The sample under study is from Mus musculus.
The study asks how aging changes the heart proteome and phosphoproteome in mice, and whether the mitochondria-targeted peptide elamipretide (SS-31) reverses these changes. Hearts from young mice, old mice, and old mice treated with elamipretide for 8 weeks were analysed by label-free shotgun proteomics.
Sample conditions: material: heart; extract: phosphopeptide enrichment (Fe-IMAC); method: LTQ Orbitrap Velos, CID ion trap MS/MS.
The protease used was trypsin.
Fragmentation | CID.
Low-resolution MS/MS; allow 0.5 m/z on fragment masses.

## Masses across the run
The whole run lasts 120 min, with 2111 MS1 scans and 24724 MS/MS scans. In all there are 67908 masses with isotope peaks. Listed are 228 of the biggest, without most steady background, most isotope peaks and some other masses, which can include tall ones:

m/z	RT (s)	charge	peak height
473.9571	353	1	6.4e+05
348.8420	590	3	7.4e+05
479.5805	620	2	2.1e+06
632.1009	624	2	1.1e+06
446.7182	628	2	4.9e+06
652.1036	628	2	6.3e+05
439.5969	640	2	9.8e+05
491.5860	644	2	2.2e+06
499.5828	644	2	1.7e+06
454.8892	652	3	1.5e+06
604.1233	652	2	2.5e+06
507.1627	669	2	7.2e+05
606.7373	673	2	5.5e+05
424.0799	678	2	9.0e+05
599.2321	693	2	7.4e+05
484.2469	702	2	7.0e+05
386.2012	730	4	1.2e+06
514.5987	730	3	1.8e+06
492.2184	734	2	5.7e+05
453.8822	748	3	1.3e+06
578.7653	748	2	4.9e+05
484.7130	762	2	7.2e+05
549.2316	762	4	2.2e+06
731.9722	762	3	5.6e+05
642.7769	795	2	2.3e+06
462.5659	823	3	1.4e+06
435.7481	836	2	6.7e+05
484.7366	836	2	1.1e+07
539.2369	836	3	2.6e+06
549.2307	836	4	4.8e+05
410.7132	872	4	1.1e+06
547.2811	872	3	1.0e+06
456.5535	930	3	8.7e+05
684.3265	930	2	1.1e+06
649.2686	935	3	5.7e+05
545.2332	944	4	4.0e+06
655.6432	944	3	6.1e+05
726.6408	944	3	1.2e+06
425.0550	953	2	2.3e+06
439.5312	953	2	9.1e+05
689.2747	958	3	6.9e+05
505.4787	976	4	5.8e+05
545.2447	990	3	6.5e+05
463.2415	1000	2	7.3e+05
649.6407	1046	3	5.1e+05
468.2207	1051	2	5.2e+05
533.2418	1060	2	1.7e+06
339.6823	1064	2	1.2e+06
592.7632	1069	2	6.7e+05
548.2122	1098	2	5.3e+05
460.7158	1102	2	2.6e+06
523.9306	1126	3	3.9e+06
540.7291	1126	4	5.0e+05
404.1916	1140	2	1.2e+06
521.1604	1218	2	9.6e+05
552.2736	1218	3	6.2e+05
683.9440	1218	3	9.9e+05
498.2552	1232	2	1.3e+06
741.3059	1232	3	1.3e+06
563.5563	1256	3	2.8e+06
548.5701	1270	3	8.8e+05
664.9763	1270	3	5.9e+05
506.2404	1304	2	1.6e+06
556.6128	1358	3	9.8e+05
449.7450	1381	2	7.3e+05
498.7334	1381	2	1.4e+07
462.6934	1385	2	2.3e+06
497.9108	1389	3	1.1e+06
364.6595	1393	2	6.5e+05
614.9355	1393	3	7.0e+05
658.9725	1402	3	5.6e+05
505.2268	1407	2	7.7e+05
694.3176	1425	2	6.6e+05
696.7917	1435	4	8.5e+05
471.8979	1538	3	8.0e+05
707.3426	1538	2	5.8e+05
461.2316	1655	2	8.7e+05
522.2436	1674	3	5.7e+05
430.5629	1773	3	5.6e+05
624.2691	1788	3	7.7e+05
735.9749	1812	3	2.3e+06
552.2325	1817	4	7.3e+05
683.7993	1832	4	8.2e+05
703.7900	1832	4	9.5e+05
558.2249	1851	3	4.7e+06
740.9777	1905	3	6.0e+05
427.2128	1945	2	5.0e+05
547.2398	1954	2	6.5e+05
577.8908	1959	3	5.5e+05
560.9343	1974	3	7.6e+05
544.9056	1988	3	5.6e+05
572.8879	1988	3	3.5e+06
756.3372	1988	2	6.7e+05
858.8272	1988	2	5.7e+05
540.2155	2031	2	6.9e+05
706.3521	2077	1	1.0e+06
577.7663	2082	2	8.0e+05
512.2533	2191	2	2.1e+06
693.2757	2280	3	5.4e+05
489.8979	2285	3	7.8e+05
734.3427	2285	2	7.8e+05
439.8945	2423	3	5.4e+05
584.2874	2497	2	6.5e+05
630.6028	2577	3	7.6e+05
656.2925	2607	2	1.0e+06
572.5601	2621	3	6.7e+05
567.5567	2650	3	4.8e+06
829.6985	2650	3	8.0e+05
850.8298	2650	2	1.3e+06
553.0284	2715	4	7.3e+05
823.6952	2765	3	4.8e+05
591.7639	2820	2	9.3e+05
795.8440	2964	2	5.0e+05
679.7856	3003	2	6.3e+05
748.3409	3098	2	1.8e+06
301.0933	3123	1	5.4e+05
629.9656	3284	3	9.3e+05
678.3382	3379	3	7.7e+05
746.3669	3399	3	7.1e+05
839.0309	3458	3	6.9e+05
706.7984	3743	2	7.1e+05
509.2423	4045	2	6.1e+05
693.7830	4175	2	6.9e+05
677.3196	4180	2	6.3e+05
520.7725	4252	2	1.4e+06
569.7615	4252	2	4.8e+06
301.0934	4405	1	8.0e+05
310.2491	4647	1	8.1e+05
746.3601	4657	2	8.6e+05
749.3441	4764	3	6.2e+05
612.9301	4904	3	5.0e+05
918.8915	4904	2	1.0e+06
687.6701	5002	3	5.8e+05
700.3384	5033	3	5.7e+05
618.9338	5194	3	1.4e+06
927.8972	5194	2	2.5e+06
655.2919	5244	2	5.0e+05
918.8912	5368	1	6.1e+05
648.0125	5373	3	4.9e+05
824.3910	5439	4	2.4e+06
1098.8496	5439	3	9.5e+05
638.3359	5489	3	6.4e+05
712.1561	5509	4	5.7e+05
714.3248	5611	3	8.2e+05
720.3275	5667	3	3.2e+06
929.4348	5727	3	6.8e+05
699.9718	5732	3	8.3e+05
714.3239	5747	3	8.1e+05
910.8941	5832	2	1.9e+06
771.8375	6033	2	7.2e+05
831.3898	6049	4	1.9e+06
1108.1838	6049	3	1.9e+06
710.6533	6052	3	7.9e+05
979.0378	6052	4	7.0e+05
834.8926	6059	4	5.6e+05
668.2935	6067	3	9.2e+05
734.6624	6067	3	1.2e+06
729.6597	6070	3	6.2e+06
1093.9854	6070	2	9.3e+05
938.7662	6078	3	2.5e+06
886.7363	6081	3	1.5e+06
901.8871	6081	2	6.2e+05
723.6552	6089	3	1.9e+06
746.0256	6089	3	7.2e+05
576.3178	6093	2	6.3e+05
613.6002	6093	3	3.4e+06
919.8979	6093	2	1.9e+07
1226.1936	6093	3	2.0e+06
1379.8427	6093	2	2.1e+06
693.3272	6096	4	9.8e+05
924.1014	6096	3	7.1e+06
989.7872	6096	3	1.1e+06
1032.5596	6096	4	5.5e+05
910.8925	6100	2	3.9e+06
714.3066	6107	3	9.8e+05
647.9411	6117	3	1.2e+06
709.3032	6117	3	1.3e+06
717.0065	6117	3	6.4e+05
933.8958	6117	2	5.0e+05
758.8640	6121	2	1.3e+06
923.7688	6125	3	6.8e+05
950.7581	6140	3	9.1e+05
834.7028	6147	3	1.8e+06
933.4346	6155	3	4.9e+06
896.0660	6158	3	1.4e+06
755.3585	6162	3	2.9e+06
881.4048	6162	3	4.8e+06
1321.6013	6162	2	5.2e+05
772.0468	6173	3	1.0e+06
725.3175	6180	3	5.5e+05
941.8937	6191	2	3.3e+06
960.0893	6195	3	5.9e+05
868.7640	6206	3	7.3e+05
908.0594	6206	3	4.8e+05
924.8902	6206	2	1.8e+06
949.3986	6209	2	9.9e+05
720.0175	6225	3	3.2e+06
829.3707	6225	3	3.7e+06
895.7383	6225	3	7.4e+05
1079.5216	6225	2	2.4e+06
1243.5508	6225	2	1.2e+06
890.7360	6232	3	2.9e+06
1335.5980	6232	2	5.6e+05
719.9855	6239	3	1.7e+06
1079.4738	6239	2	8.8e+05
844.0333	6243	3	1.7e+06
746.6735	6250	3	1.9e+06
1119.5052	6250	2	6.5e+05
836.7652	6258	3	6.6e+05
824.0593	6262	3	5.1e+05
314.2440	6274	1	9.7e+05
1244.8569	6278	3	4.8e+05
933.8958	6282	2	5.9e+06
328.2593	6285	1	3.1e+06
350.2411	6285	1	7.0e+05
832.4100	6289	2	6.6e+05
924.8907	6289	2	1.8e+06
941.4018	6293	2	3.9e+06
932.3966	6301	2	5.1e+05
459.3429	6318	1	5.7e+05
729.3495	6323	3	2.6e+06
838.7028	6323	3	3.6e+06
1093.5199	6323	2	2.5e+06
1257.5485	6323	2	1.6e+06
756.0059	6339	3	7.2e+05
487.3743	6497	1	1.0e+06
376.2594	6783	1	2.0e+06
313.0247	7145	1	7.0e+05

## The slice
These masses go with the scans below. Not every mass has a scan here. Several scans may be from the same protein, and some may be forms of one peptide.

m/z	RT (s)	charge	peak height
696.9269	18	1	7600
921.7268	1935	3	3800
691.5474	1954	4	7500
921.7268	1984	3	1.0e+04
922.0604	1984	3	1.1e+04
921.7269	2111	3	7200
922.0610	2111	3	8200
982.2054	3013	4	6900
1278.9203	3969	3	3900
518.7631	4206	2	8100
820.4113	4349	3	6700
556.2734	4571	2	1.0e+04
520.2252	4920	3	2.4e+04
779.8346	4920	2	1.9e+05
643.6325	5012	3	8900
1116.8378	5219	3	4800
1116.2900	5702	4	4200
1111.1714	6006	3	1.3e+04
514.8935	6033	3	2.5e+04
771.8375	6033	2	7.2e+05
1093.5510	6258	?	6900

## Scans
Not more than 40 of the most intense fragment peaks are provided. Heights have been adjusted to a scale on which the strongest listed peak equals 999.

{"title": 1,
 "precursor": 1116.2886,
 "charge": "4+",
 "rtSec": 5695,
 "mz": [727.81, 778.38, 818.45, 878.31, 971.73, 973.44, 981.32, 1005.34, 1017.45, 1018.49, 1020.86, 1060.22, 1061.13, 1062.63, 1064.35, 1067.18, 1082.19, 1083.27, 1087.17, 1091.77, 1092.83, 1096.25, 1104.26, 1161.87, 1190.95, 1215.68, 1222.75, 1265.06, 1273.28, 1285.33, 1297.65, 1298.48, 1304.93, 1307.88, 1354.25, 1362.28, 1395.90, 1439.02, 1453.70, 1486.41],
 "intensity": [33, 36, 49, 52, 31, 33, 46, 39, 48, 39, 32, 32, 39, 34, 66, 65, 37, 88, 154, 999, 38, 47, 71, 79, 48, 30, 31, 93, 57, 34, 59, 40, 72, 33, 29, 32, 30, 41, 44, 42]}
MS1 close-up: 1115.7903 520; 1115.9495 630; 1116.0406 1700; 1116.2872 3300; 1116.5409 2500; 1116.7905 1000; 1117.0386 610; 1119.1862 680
Best match: AQQDKPQPDSTS[Phospho]PEQMAREESGLDLSTPILITEQDQIRK at M+2 [very weak, 30%]; else AQQDKPQPDSTSPEQMAREESGLDLST[Phospho]PILITEQDQIRK at M+2 [very weak, 15%]; else AQQDKPQPDSTSPEQMAREES[Phospho]GLDLSTPILITEQDQIRK at M+2 [very weak, 10%]; else AQQDKPQPDS[Phospho]TSPEQMAREESGLDLSTPILITEQDQIRK at M+2 [very weak, 5%]
These differ only in where the modification sits.
What each peak is (best match): {"y8": 1017.45, "y19^2+": 1064.35, "y33^3+": 1265.06, "y28-18^3+ or y28-17^3+": 1083.27, "precursor-98^4+": 1091.77, "y8 13C": 1018.49}

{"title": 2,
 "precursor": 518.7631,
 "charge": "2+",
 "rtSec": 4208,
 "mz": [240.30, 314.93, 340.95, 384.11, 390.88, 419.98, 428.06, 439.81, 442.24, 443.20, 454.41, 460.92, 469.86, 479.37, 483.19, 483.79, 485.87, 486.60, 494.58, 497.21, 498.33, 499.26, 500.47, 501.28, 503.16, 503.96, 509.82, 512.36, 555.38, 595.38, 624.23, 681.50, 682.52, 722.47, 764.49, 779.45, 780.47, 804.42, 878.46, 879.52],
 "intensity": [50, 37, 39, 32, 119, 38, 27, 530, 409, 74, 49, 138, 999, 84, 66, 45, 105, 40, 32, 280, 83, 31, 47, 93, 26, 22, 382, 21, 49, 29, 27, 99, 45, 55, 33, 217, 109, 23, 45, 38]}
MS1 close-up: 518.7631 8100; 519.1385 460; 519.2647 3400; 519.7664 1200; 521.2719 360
Best match: ASVGS[Phospho]LPGLR [very strong, 99%]
What each peak is: {"y4": 442.24, "y5": 555.38, "y6": 722.47, "y7": 779.45, "y8": 878.46, "y8^2+": 439.81, "b6": 595.38, "y7-98": 681.50, "b3-18": 240.30, "b5-98": 384.11, "b6-98": 497.21, "b9-98": 764.49, "precursor-98^2+": 469.86, "precursor-18^2+": 509.82, "y4 13C": 443.20, "b6-98 13C": 498.33, "y7-98 13C": 682.52}

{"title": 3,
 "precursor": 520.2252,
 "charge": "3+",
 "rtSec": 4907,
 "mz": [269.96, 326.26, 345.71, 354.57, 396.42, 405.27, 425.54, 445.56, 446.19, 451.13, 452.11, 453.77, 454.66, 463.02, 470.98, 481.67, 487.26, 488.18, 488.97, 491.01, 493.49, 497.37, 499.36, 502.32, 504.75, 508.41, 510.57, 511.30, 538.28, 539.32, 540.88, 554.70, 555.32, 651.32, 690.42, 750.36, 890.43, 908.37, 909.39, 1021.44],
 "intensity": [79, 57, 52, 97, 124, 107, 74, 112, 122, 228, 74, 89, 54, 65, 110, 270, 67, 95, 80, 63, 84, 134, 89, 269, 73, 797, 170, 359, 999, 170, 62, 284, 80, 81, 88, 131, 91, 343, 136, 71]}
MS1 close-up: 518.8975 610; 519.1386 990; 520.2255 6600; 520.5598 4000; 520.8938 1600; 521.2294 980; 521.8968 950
Best match: APS[Phospho]WIDTGLSEM[Oxidation]R [moderate, 75%]; else APSWIDT[Phospho]GLSEM[Oxidation]R [very weak, 20%]
These differ only in where the modification sits.
What each peak is (best match): {"y3": 451.13, "y4": 538.28, "y4^2+": 269.96, "y5": 651.32, "y5^2+": 326.26, "y6^2+": 354.57, "y7^2+": 405.27, "y8^2+": 463.02, "b6": 750.36, "b8": 908.37, "b9": 1021.44, "b9^2+": 511.30, "b10^2+": 554.70, "y6-18^2+": 345.71, "y7-18^2+": 396.42, "y8-18^2+": 453.77, "b8-18": 890.43, "b9-18^2+": 502.32, "y3 13C": 452.11, "y4 13C": 539.32, "b8 13C": 909.39}

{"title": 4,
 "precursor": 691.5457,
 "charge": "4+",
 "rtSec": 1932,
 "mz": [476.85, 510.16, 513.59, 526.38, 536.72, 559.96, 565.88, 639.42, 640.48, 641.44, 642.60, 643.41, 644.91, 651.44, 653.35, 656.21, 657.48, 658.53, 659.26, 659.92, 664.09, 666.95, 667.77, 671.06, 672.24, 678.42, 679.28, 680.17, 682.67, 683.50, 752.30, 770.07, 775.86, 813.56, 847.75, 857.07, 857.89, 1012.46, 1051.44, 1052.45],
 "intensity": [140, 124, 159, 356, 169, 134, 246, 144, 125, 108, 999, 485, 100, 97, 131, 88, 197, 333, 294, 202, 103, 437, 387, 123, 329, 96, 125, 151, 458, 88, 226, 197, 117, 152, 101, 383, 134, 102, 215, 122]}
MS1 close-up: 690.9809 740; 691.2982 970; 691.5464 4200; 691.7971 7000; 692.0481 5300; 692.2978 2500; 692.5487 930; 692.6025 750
Best match: APHSPESPGHSDNPQSSPDSLEAS[Phospho]PR [strong, 90%]
What each peak is: {"y4": 510.16, "y5": 639.42, "y6": 752.30, "y9": 1051.44, "y9^2+": 526.38, "b13^2+": 657.48, "b15^2+": 770.07, "b16^2+": 813.56, "b17^2+": 857.07, "b19^3+": 642.60, "precursor-98^4+": 666.95, "y9 13C": 1052.45}

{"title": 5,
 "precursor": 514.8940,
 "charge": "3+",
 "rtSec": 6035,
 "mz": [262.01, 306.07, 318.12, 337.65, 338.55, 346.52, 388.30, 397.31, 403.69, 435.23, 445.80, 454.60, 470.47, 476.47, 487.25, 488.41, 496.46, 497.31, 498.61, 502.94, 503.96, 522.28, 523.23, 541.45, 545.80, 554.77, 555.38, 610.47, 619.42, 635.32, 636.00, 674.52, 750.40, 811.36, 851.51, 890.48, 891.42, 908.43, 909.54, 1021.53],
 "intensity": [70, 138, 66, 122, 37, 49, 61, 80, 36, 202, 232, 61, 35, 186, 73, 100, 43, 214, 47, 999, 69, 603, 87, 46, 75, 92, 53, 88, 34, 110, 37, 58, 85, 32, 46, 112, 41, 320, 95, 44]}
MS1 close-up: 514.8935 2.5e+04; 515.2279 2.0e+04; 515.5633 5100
Best match: APS[Phospho]WIDTGLSEMR [very strong, 98%]
What each peak is: {"y2": 306.07, "y3": 435.23, "y4": 522.28, "y7^2+": 397.31, "b6": 750.40, "b7": 851.51, "b10^2+": 554.77, "b11^2+": 619.42, "y7-18^2+": 388.30, "b10-18^2+": 545.80, "b11-18^2+": 610.47, "b12-98^2+": 636.00, "b8-18^2+ or y8-18^2+": 445.80, "y5 or b5": 635.32, "y8-18 or b8-18": 890.48, "y8 or b8": 908.43, "y4 13C": 523.23}

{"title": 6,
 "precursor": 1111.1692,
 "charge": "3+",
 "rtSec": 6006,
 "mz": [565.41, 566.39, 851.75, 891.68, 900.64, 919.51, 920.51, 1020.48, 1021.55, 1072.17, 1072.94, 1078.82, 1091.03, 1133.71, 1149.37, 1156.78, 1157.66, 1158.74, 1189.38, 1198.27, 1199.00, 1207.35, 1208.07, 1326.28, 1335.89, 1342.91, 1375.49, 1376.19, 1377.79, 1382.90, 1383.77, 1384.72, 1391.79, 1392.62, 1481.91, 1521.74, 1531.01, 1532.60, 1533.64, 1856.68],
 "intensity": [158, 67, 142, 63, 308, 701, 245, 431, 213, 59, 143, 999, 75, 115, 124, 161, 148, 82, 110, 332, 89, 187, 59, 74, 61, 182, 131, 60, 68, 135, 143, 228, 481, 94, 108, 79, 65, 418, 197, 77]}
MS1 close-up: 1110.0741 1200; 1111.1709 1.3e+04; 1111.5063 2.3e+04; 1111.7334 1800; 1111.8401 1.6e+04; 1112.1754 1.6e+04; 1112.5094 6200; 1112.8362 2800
Best match: FSMAIPSHEDSGSGEPTGS[Phospho]PFLTPEQPPVPR [moderate, 70%]; else FSMAIPSHEDSGSGEPT[Phospho]GSPFLTPEQPPVPR [very weak, 15%]
These differ only in where the modification sits.
What each peak is (best match): {"y5": 565.41, "y8": 919.51, "y9": 1020.48, "y10": 1133.71, "y12": 1377.79, "y16^2+": 900.64, "y26^2+": 1391.79, "b15": 1532.60, "b22^2+": 1156.78, "b23^2+": 1207.35, "y16-18^2+": 891.68, "b19-98": 1856.68, "b21-18^2+": 1091.03, "b23-18^2+": 1198.27, "b27-98^2+": 1383.77, "b29-98^2+": 1481.91, "b29-18^2+": 1521.74, "y16-98^2+ or y15^2+": 851.75, "y26-98^2+ or y25^2+": 1342.91, "precursor-98^3+": 1078.82, "y5 13C": 566.39, "y8 13C": 920.51, "y9 13C": 1021.55, "b15 13C": 1533.64}

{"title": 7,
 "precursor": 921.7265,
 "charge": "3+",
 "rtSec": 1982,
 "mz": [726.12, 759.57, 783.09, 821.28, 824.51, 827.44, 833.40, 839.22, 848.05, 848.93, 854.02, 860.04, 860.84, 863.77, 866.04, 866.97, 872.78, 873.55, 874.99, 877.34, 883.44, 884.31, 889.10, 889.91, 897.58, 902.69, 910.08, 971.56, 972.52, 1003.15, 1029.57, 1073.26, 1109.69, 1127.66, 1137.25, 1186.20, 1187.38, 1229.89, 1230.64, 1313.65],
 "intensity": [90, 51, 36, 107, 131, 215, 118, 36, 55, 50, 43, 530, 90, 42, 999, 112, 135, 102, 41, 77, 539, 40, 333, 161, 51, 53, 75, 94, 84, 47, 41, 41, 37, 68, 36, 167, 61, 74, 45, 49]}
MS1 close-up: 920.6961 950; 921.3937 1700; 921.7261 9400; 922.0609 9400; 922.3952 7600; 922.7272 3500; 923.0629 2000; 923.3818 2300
Best match: APHSPESPGHSDNPQSS[Phospho]PDSLEASPR [moderate, 65%]; else APHSPESPGHSDNPQS[Phospho]SPDSLEASPR [very weak, 15%]; else APHSPESPGHSDNPQSSPDSLEAS[Phospho]PR [very weak, 5%]
These differ only in where the modification sits.
What each peak is (best match): {"y7": 759.57, "y9": 971.56, "y13^2+": 726.12, "y14^2+": 783.09, "y16^2+": 883.44, "y19^2+": 1029.57, "y20^2+": 1073.26, "y22^2+": 1186.20, "y23^2+": 1229.89, "y24^3+": 866.04, "b13": 1313.65, "b19^2+": 1003.15, "y11-98": 1127.66, "y22-98^2+": 1137.25, "y24-98^3+": 833.40, "b17-98^2+": 848.05, "precursor-98^3+": 889.10}

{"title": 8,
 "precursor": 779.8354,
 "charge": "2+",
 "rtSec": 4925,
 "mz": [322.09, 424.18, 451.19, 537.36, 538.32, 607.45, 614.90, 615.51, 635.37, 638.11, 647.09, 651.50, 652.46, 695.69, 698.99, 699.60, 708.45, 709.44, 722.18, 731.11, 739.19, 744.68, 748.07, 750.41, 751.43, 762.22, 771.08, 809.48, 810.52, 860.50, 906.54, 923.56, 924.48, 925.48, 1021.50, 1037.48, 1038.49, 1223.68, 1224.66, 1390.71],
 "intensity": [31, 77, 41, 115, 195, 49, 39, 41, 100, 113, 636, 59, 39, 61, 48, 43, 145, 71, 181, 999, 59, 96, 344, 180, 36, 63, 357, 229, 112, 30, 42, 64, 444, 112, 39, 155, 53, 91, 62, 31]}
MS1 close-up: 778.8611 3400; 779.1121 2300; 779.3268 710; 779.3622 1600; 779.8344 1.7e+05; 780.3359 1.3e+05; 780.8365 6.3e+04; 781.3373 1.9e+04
Against scan 5, the neutral mass is about 16.00 Da heavier. The peaks in common include scan 5's b6. Shifted by that mass: that scan's y3 to 451.19, y4 to 538.32.
Best match: APS[Phospho]WIDTGLSEM[Oxidation]R [very strong, 99%]
What each peak is: {"y3": 451.19, "y4": 538.32, "y5": 651.50, "y6": 708.45, "y7": 809.48, "y8": 924.48, "y9": 1037.48, "y10": 1223.68, "y11": 1390.71, "y12^2+": 744.68, "b5": 635.37, "b6": 750.41, "b9": 1021.50, "y8-18": 906.54, "y11-98^2+": 647.09, "b4-98": 424.18, "b5-98": 537.36, "b9-98": 923.56, "a5": 607.45, "precursor-98^2+": 731.11, "precursor-18^2+": 771.08, "y6 13C": 709.44, "b6 13C": 751.43, "y8 13C": 925.48, "y9 13C": 1038.49, "y10 13C": 1224.66}

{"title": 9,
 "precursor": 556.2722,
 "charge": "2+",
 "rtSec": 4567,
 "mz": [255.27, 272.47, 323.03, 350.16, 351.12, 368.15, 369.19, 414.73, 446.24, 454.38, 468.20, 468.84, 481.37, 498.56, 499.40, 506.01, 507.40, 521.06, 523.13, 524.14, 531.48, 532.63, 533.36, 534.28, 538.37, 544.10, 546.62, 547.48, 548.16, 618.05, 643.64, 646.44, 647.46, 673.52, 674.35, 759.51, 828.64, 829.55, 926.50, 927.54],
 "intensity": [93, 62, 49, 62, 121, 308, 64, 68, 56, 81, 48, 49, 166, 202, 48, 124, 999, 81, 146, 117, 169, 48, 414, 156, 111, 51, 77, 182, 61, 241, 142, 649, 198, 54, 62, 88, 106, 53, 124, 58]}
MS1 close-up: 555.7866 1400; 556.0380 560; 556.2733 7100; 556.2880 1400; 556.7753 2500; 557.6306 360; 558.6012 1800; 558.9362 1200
Best match: ANS[Phospho]IISDALK [very strong, 99%]
What each peak is: {"y4": 446.24, "y5": 533.36, "y6": 646.44, "y7": 759.51, "y8": 926.50, "y9^2+": 521.06, "y8-98": 828.64, "y8-98^2+": 414.73, "b3-98": 255.27, "b4-98": 368.15, "b5-98": 481.37, "precursor-98^2+": 507.40, "precursor-18^2+": 547.48, "b4-98 13C": 369.19, "y5 13C": 534.28, "y6 13C": 647.46, "y8-98 13C": 829.55, "y8 13C": 927.54}

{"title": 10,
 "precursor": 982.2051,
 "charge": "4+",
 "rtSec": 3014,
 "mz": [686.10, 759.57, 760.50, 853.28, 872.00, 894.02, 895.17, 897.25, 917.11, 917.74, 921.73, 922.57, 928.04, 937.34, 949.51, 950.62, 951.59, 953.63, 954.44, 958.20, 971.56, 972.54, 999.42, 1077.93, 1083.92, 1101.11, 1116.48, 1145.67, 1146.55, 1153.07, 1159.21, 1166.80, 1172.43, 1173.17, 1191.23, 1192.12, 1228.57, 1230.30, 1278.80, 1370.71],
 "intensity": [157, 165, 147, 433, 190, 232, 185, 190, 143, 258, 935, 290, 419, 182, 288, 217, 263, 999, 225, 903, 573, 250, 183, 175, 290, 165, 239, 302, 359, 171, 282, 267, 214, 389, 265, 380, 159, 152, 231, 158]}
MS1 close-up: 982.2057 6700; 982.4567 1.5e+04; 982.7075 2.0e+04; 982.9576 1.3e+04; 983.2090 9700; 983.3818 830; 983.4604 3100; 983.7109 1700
Best match: LLQGPAPSSPSKAPHSPES[Phospho]PGHSDNPQSSPDSLEASPR [very weak, 15%]; else LLQGPAPSS[Phospho]PSKAPHSPESPGHSDNPQSSPDSLEASPR [very weak, 15%]; else LLQGPAPSSPSKAPHS[Phospho]PESPGHSDNPQSSPDSLEASPR [very weak, 15%]
These differ only in where the modification sits.
What each peak is (best match): {"y7": 759.57, "y9": 971.56, "y11": 1145.67, "y13": 1370.71, "y13^2+": 686.10, "y26^3+": 921.73, "y32^3+": 1116.48, "b25^2+": 1278.80, "b27^3+": 928.04, "b12-17": 1146.55, "y34^3+ or b24-98^2+": 1172.43, "precursor-98^4+": 958.20, "y9 13C": 972.54}

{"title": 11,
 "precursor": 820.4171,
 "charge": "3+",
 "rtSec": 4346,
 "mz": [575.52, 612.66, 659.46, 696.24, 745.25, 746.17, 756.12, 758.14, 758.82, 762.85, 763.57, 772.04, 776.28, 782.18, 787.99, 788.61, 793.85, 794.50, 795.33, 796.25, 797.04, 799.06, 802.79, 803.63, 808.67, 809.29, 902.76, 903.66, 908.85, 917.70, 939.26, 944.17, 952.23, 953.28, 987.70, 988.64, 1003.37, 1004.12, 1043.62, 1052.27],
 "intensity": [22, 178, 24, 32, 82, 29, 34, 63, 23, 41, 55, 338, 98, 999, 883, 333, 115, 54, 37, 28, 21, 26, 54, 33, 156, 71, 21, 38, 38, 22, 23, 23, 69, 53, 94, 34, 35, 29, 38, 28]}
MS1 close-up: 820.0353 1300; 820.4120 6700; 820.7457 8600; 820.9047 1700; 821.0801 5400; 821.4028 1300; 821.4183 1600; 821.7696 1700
Best match: EGGLEASTKPVS[Phospho]PTAEHLSLTVR [moderate, 80%]; else EGGLEASTKPVSPTAEHLS[Phospho]LTVR [very weak, 5%]
These differ only in where the modification sits.
What each peak is (best match): {"y11^2+": 612.66, "y14^2+": 793.85, "y18^2+": 987.70, "b8 or y13^2+": 745.25, "precursor-98^3+": 787.99}

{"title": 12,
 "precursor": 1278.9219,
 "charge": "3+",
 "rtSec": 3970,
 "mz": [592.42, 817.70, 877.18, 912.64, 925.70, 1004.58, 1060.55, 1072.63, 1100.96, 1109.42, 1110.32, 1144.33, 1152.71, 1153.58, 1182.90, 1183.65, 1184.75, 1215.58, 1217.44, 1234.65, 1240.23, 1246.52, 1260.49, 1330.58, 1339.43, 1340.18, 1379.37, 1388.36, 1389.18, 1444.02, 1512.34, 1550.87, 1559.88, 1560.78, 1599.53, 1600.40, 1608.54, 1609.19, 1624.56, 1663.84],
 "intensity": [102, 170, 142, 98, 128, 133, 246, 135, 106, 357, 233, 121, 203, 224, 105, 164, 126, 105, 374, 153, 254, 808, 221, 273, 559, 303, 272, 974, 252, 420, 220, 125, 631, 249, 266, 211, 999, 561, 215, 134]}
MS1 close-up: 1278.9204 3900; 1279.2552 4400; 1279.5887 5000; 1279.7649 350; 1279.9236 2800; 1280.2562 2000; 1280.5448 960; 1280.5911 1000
Best match: SSSTQEPSQQPASSGASPLSASEGPES[Phospho]PGSSRPSVAGLR [moderate, 75%]; else SSSTQEPSQQPASSGASPLSAS[Phospho]EGPESPGSSRPSVAGLR [very weak, 10%]
These differ only in where the modification sits.
What each peak is (best match): {"y12": 1183.65, "y16^2+": 817.70, "y20^2+": 1004.58, "y22^2+": 1109.42, "y25^2+": 1217.44, "y26^2+": 1260.49, "y29^2+": 1388.36, "y32^2+": 1559.88, "y33^2+": 1608.54, "y33^3+": 1072.63, "b10": 1060.55, "y28-18^2+": 1330.58, "y29-18^2+": 1379.37, "y32-18^2+": 1550.87, "y34-18^2+": 1663.84, "y28^2+ or y29-98^2+": 1339.43, "precursor-98^3+": 1246.52, "y12 13C": 1184.75}

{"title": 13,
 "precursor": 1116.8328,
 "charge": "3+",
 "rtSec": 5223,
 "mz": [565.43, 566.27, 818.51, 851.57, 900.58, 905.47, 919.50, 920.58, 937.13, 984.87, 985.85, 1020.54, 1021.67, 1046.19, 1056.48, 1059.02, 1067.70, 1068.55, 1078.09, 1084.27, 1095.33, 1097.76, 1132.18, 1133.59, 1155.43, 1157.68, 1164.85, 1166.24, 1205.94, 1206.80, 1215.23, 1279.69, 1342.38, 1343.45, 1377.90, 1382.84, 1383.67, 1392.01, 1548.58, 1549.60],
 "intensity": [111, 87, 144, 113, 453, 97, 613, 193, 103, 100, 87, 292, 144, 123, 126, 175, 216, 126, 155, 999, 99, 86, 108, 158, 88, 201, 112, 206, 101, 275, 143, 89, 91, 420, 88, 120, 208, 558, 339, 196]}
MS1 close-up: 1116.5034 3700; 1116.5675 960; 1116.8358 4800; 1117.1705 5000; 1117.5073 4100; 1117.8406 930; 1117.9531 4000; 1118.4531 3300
Best match: FSM[Oxidation]AIPSHEDSGSGEPTGS[Phospho]PFLTPEQPPVPR at M+1 [moderate, 75%]; else FSM[Oxidation]AIPSHEDSGSGEPT[Phospho]GSPFLTPEQPPVPR at M+1 [very weak, 10%]
These differ only in where the modification sits.
What each peak is (best match): {"y5": 565.43, "y8": 919.50, "y9": 1020.54, "y10": 1133.59, "y12": 1377.90, "y16^2+": 900.58, "y30^3+": 1067.70, "b15": 1548.58, "b22^2+": 1164.85, "b23^2+": 1215.23, "y20-18^2+": 1056.48, "y22-18^2+": 1157.68, "b19-98^2+": 937.13, "b21-98^2+": 1059.02, "b22-18^2+": 1155.43, "b23-98^2+": 1166.24, "b23-18^2+": 1205.94, "y25^2+ or b26-98^2+": 1343.45, "b26^2+ or y26^2+": 1392.01, "precursor-98^3+": 1084.27, "y8 13C": 920.58, "y9 13C": 1021.67, "b15 13C": 1549.60}

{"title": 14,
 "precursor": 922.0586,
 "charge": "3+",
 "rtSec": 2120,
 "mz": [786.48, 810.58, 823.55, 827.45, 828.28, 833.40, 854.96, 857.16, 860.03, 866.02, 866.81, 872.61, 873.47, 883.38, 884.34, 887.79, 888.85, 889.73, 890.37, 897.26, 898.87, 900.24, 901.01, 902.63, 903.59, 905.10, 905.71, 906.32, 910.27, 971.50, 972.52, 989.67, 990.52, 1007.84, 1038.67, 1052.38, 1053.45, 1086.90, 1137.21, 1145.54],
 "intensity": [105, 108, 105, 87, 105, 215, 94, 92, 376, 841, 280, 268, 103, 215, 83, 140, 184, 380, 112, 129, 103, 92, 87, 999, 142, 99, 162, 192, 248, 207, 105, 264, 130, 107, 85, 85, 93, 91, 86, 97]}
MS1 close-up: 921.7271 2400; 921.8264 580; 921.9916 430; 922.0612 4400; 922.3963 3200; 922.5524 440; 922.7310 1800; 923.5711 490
Best match: no peptide assigned

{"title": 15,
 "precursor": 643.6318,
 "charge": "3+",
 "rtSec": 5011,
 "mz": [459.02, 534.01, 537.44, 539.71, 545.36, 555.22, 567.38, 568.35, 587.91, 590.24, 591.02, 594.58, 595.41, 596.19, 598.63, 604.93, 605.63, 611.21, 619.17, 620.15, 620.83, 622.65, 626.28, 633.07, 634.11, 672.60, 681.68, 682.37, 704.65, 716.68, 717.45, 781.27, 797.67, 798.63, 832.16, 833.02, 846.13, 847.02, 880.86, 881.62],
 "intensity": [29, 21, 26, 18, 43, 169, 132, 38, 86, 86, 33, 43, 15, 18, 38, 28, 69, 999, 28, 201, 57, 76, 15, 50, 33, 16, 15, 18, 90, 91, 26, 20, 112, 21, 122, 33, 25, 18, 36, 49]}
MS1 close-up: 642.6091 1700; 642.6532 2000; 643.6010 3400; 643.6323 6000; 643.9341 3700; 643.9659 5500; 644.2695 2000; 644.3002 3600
Best match: APS[Phospho]WIDTGLSEM[Oxidation]RLEK [moderate, 75%]
What each peak is: {"y4": 545.36, "y10^2+": 590.24, "y12^2+": 704.65, "y13^2+": 797.67, "y14^3+": 587.91, "y15^3+": 620.15, "y14-98^2+": 832.16, "b10^2+ or y14-98^3+": 555.22, "precursor-98^3+": 611.21}

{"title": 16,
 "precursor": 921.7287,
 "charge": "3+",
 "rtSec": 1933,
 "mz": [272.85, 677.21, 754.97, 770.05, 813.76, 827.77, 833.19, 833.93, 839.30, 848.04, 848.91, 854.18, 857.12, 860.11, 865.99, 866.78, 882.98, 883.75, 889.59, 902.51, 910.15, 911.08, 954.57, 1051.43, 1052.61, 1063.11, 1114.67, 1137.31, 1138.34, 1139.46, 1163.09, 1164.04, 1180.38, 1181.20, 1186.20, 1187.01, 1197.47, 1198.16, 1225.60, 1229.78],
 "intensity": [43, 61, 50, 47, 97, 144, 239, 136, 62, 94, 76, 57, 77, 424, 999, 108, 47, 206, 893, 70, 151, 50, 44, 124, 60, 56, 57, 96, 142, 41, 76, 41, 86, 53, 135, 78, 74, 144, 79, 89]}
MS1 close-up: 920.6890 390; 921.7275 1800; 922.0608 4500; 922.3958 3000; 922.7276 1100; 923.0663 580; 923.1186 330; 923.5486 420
The same neutral mass as scan 4, at another charge and at about the same time. Shared peaks include that scan's b16^2+, b17^2+ and y9.
Best match: APHSPESPGHSDNPQSSPDSLEAS[Phospho]PR [strong, 90%]; else APHSPESPGHSDNPQSSPDS[Phospho]LEASPR [very weak, 5%]
These differ only in where the modification sits.
What each peak is (best match): {"y7": 839.30, "y9": 1051.43, "y10": 1138.34, "y11": 1225.60, "y16^2+": 883.75, "y22^2+": 1186.20, "y23^2+": 1229.78, "y24^3+": 865.99, "b9": 860.11, "b16^2+": 813.76, "b17^2+": 857.12, "b21^2+": 1063.11, "b23^2+": 1163.09, "y23-98^2+": 1180.38, "y24-98^3+": 833.19, "b17-18^2+": 848.04, "b24-98^2+": 1197.47, "y21^2+ or y22-98^2+": 1137.31, "y9 13C": 1052.61, "y10 13C": 1139.46}

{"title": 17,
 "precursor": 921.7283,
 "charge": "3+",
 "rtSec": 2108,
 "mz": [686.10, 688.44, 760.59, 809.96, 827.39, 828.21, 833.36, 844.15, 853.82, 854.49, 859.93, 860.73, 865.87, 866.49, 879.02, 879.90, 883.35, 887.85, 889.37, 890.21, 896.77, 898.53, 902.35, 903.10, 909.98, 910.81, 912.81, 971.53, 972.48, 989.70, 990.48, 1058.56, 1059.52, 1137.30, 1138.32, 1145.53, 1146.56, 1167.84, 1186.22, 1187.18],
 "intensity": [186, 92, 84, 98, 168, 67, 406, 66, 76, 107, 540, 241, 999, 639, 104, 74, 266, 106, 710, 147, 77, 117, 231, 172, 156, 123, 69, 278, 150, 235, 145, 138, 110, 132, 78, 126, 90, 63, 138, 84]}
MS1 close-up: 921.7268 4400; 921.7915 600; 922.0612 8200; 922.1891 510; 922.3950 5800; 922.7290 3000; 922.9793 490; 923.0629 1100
Best match: APHSPES[Phospho]PGHSDNPQSSPDSLEASPR [weak, 55%]; else APHS[Phospho]PESPGHSDNPQSSPDSLEASPR [very weak, 30%]
These differ only in where the modification sits.
What each peak is (best match): {"y9": 971.53, "y10": 1058.56, "y11": 1145.53, "y13^2+": 686.10, "y16^2+": 844.15, "y17^2+": 912.81, "y19^2+": 989.70, "y22^2+": 1186.22, "y24^3+": 865.87, "b8": 883.35, "b15^2+": 809.96, "b16^2+": 853.82, "b22^2+": 1167.84, "y24-98^3+": 833.36, "b13-18^2+ or b7-98": 688.44, "y22-98^2+ or y21^2+": 1137.30, "precursor-98^3+": 889.37, "y9 13C": 972.48, "y10 13C": 1059.52, "y11 13C": 1146.56}

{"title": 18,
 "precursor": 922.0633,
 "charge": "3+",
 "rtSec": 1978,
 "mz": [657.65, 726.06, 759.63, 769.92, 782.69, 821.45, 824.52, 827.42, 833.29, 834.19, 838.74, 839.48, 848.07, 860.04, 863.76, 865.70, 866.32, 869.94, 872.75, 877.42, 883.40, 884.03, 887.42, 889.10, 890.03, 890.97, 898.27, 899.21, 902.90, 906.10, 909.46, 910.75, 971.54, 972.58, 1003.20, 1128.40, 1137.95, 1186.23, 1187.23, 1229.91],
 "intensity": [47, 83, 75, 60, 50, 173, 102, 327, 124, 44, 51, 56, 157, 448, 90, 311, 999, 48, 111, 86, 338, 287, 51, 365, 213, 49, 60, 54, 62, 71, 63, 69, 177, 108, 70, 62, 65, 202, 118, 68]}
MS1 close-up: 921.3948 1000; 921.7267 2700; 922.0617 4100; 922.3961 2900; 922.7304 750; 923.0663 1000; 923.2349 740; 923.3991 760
Best match: APHSPESPGHSDNPQSS[Phospho]PDSLEASPR at M+1 [weak, 60%]; else APHSPESPGHSDNPQS[Phospho]SPDSLEASPR at M+1 [very weak, 10%]
These differ only in where the modification sits.
What each peak is (best match): {"y7": 759.63, "y9": 971.54, "y13^2+": 726.06, "y16^2+": 884.03, "y22^2+": 1186.23, "y23^2+": 1229.91, "b19^2+": 1003.20, "b25^3+": 863.76, "b17-98^2+": 848.07, "y24^3+ or y25-98^3+": 865.70, "precursor-98^3+": 889.10, "y9 13C": 972.58}

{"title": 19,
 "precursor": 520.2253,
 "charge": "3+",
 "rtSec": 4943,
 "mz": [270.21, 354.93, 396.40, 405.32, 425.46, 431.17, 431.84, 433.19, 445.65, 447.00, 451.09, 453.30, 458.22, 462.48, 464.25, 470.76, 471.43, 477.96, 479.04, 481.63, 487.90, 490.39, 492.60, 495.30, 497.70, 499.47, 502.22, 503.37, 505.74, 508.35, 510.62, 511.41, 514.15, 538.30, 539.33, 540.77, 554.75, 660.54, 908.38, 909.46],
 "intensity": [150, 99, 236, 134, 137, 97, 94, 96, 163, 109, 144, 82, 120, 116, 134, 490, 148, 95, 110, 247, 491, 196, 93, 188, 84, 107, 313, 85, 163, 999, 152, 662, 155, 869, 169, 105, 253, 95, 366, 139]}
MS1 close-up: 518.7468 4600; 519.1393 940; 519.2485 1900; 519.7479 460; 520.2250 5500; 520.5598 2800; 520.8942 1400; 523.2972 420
Compared with scan 5, the neutral mass is about 15.99 Da heavier. Shared peaks include scan 5's b10^2+. Moved by the same mass, divided by the ion's charge: scan 5's y3 to 451.09, y4 to 538.30, y7^2+ to 405.32.
Best match: APS[Phospho]WIDTGLSEM[Oxidation]R [moderate, 80%]; else APSWIDT[Phospho]GLSEM[Oxidation]R [very weak, 20%]
These differ only in where the modification sits.
What each peak is (best match): {"y3": 451.09, "y4": 538.30, "y6^2+": 354.93, "y7^2+": 405.32, "b8": 908.38, "b9^2+": 511.41, "b10^2+": 554.75, "y3-18": 433.19, "b9-18^2+": 502.22, "b10-98^2+": 505.74, "b9-98^2+ or y8^2+": 462.48, "precursor-98^3+": 487.90, "y4 13C": 539.33, "b8 13C": 909.46}

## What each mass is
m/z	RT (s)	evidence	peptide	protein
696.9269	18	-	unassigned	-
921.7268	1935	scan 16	APHSPESPGHSDNPQSSPDSLEAS[Phospho]PR (site uncertain)	Perm1
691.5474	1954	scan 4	APHSPESPGHSDNPQSSPDSLEAS[Phospho]PR	Perm1
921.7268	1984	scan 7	APHSPESPGHSDNPQSS[Phospho]PDSLEASPR (site uncertain)	Perm1
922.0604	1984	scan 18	APHSPESPGHSDNPQSS[Phospho]PDSLEASPR at M+1 (uncertain)	Perm1, if the peptide is right
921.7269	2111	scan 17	APHSPES[Phospho]PGHSDNPQSSPDSLEASPR (site uncertain)	Perm1
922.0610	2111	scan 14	unassigned	-
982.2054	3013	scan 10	LLQGPAPSSPSKAPHSPES[Phospho]PGHSDNPQSSPDSLEASPR (only a guess)	Perm1, if the peptide is right
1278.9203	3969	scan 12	SSSTQEPSQQPASSGASPLSASEGPES[Phospho]PGSSRPSVAGLR (site uncertain)	Pdlim5
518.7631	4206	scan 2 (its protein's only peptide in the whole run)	ASVGS[Phospho]LPGLR	Gpsm1 (rests on one peptide)
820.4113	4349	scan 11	EGGLEASTKPVS[Phospho]PTAEHLSLTVR (site uncertain)	Perm1
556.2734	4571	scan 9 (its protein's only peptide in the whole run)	ANS[Phospho]IISDALK	cDNA sequence BC023105 (Q8R5A7) (rests on one peptide)
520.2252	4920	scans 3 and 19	APS[Phospho]WIDTGLSEM[Oxidation]R (site uncertain)	Cryab
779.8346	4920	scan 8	APS[Phospho]WIDTGLSEM[Oxidation]R	Cryab
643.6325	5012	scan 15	APS[Phospho]WIDTGLSEM[Oxidation]RLEK (uncertain)	Cryab, if the peptide is right
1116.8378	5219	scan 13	FSM[Oxidation]AIPSHEDSGSGEPTGS[Phospho]PFLTPEQPPVPR at M+1 (site uncertain)	Perm1
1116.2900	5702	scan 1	AQQDKPQPDSTS[Phospho]PEQMAREESGLDLSTPILITEQDQIRK at M+2 (only a guess)	Perm1, if the peptide is right
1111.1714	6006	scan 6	FSMAIPSHEDSGSGEPTGS[Phospho]PFLTPEQPPVPR (site uncertain)	Perm1
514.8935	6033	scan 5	APS[Phospho]WIDTGLSEMR	Cryab
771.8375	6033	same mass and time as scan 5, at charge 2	APS[Phospho]WIDTGLSEMR	Cryab
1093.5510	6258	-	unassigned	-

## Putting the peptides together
- Scans 4, 6, 7, 11, 13, 16 and 17: 3 peptides of PGC-1 and ERR-induced regulator in muscle protein 1 (Perm1, Q149B8). These scans cover residues 153-178, 512-542 and 704-726 of its 807 residues. Scans 1, 10 and 18 may belong here too.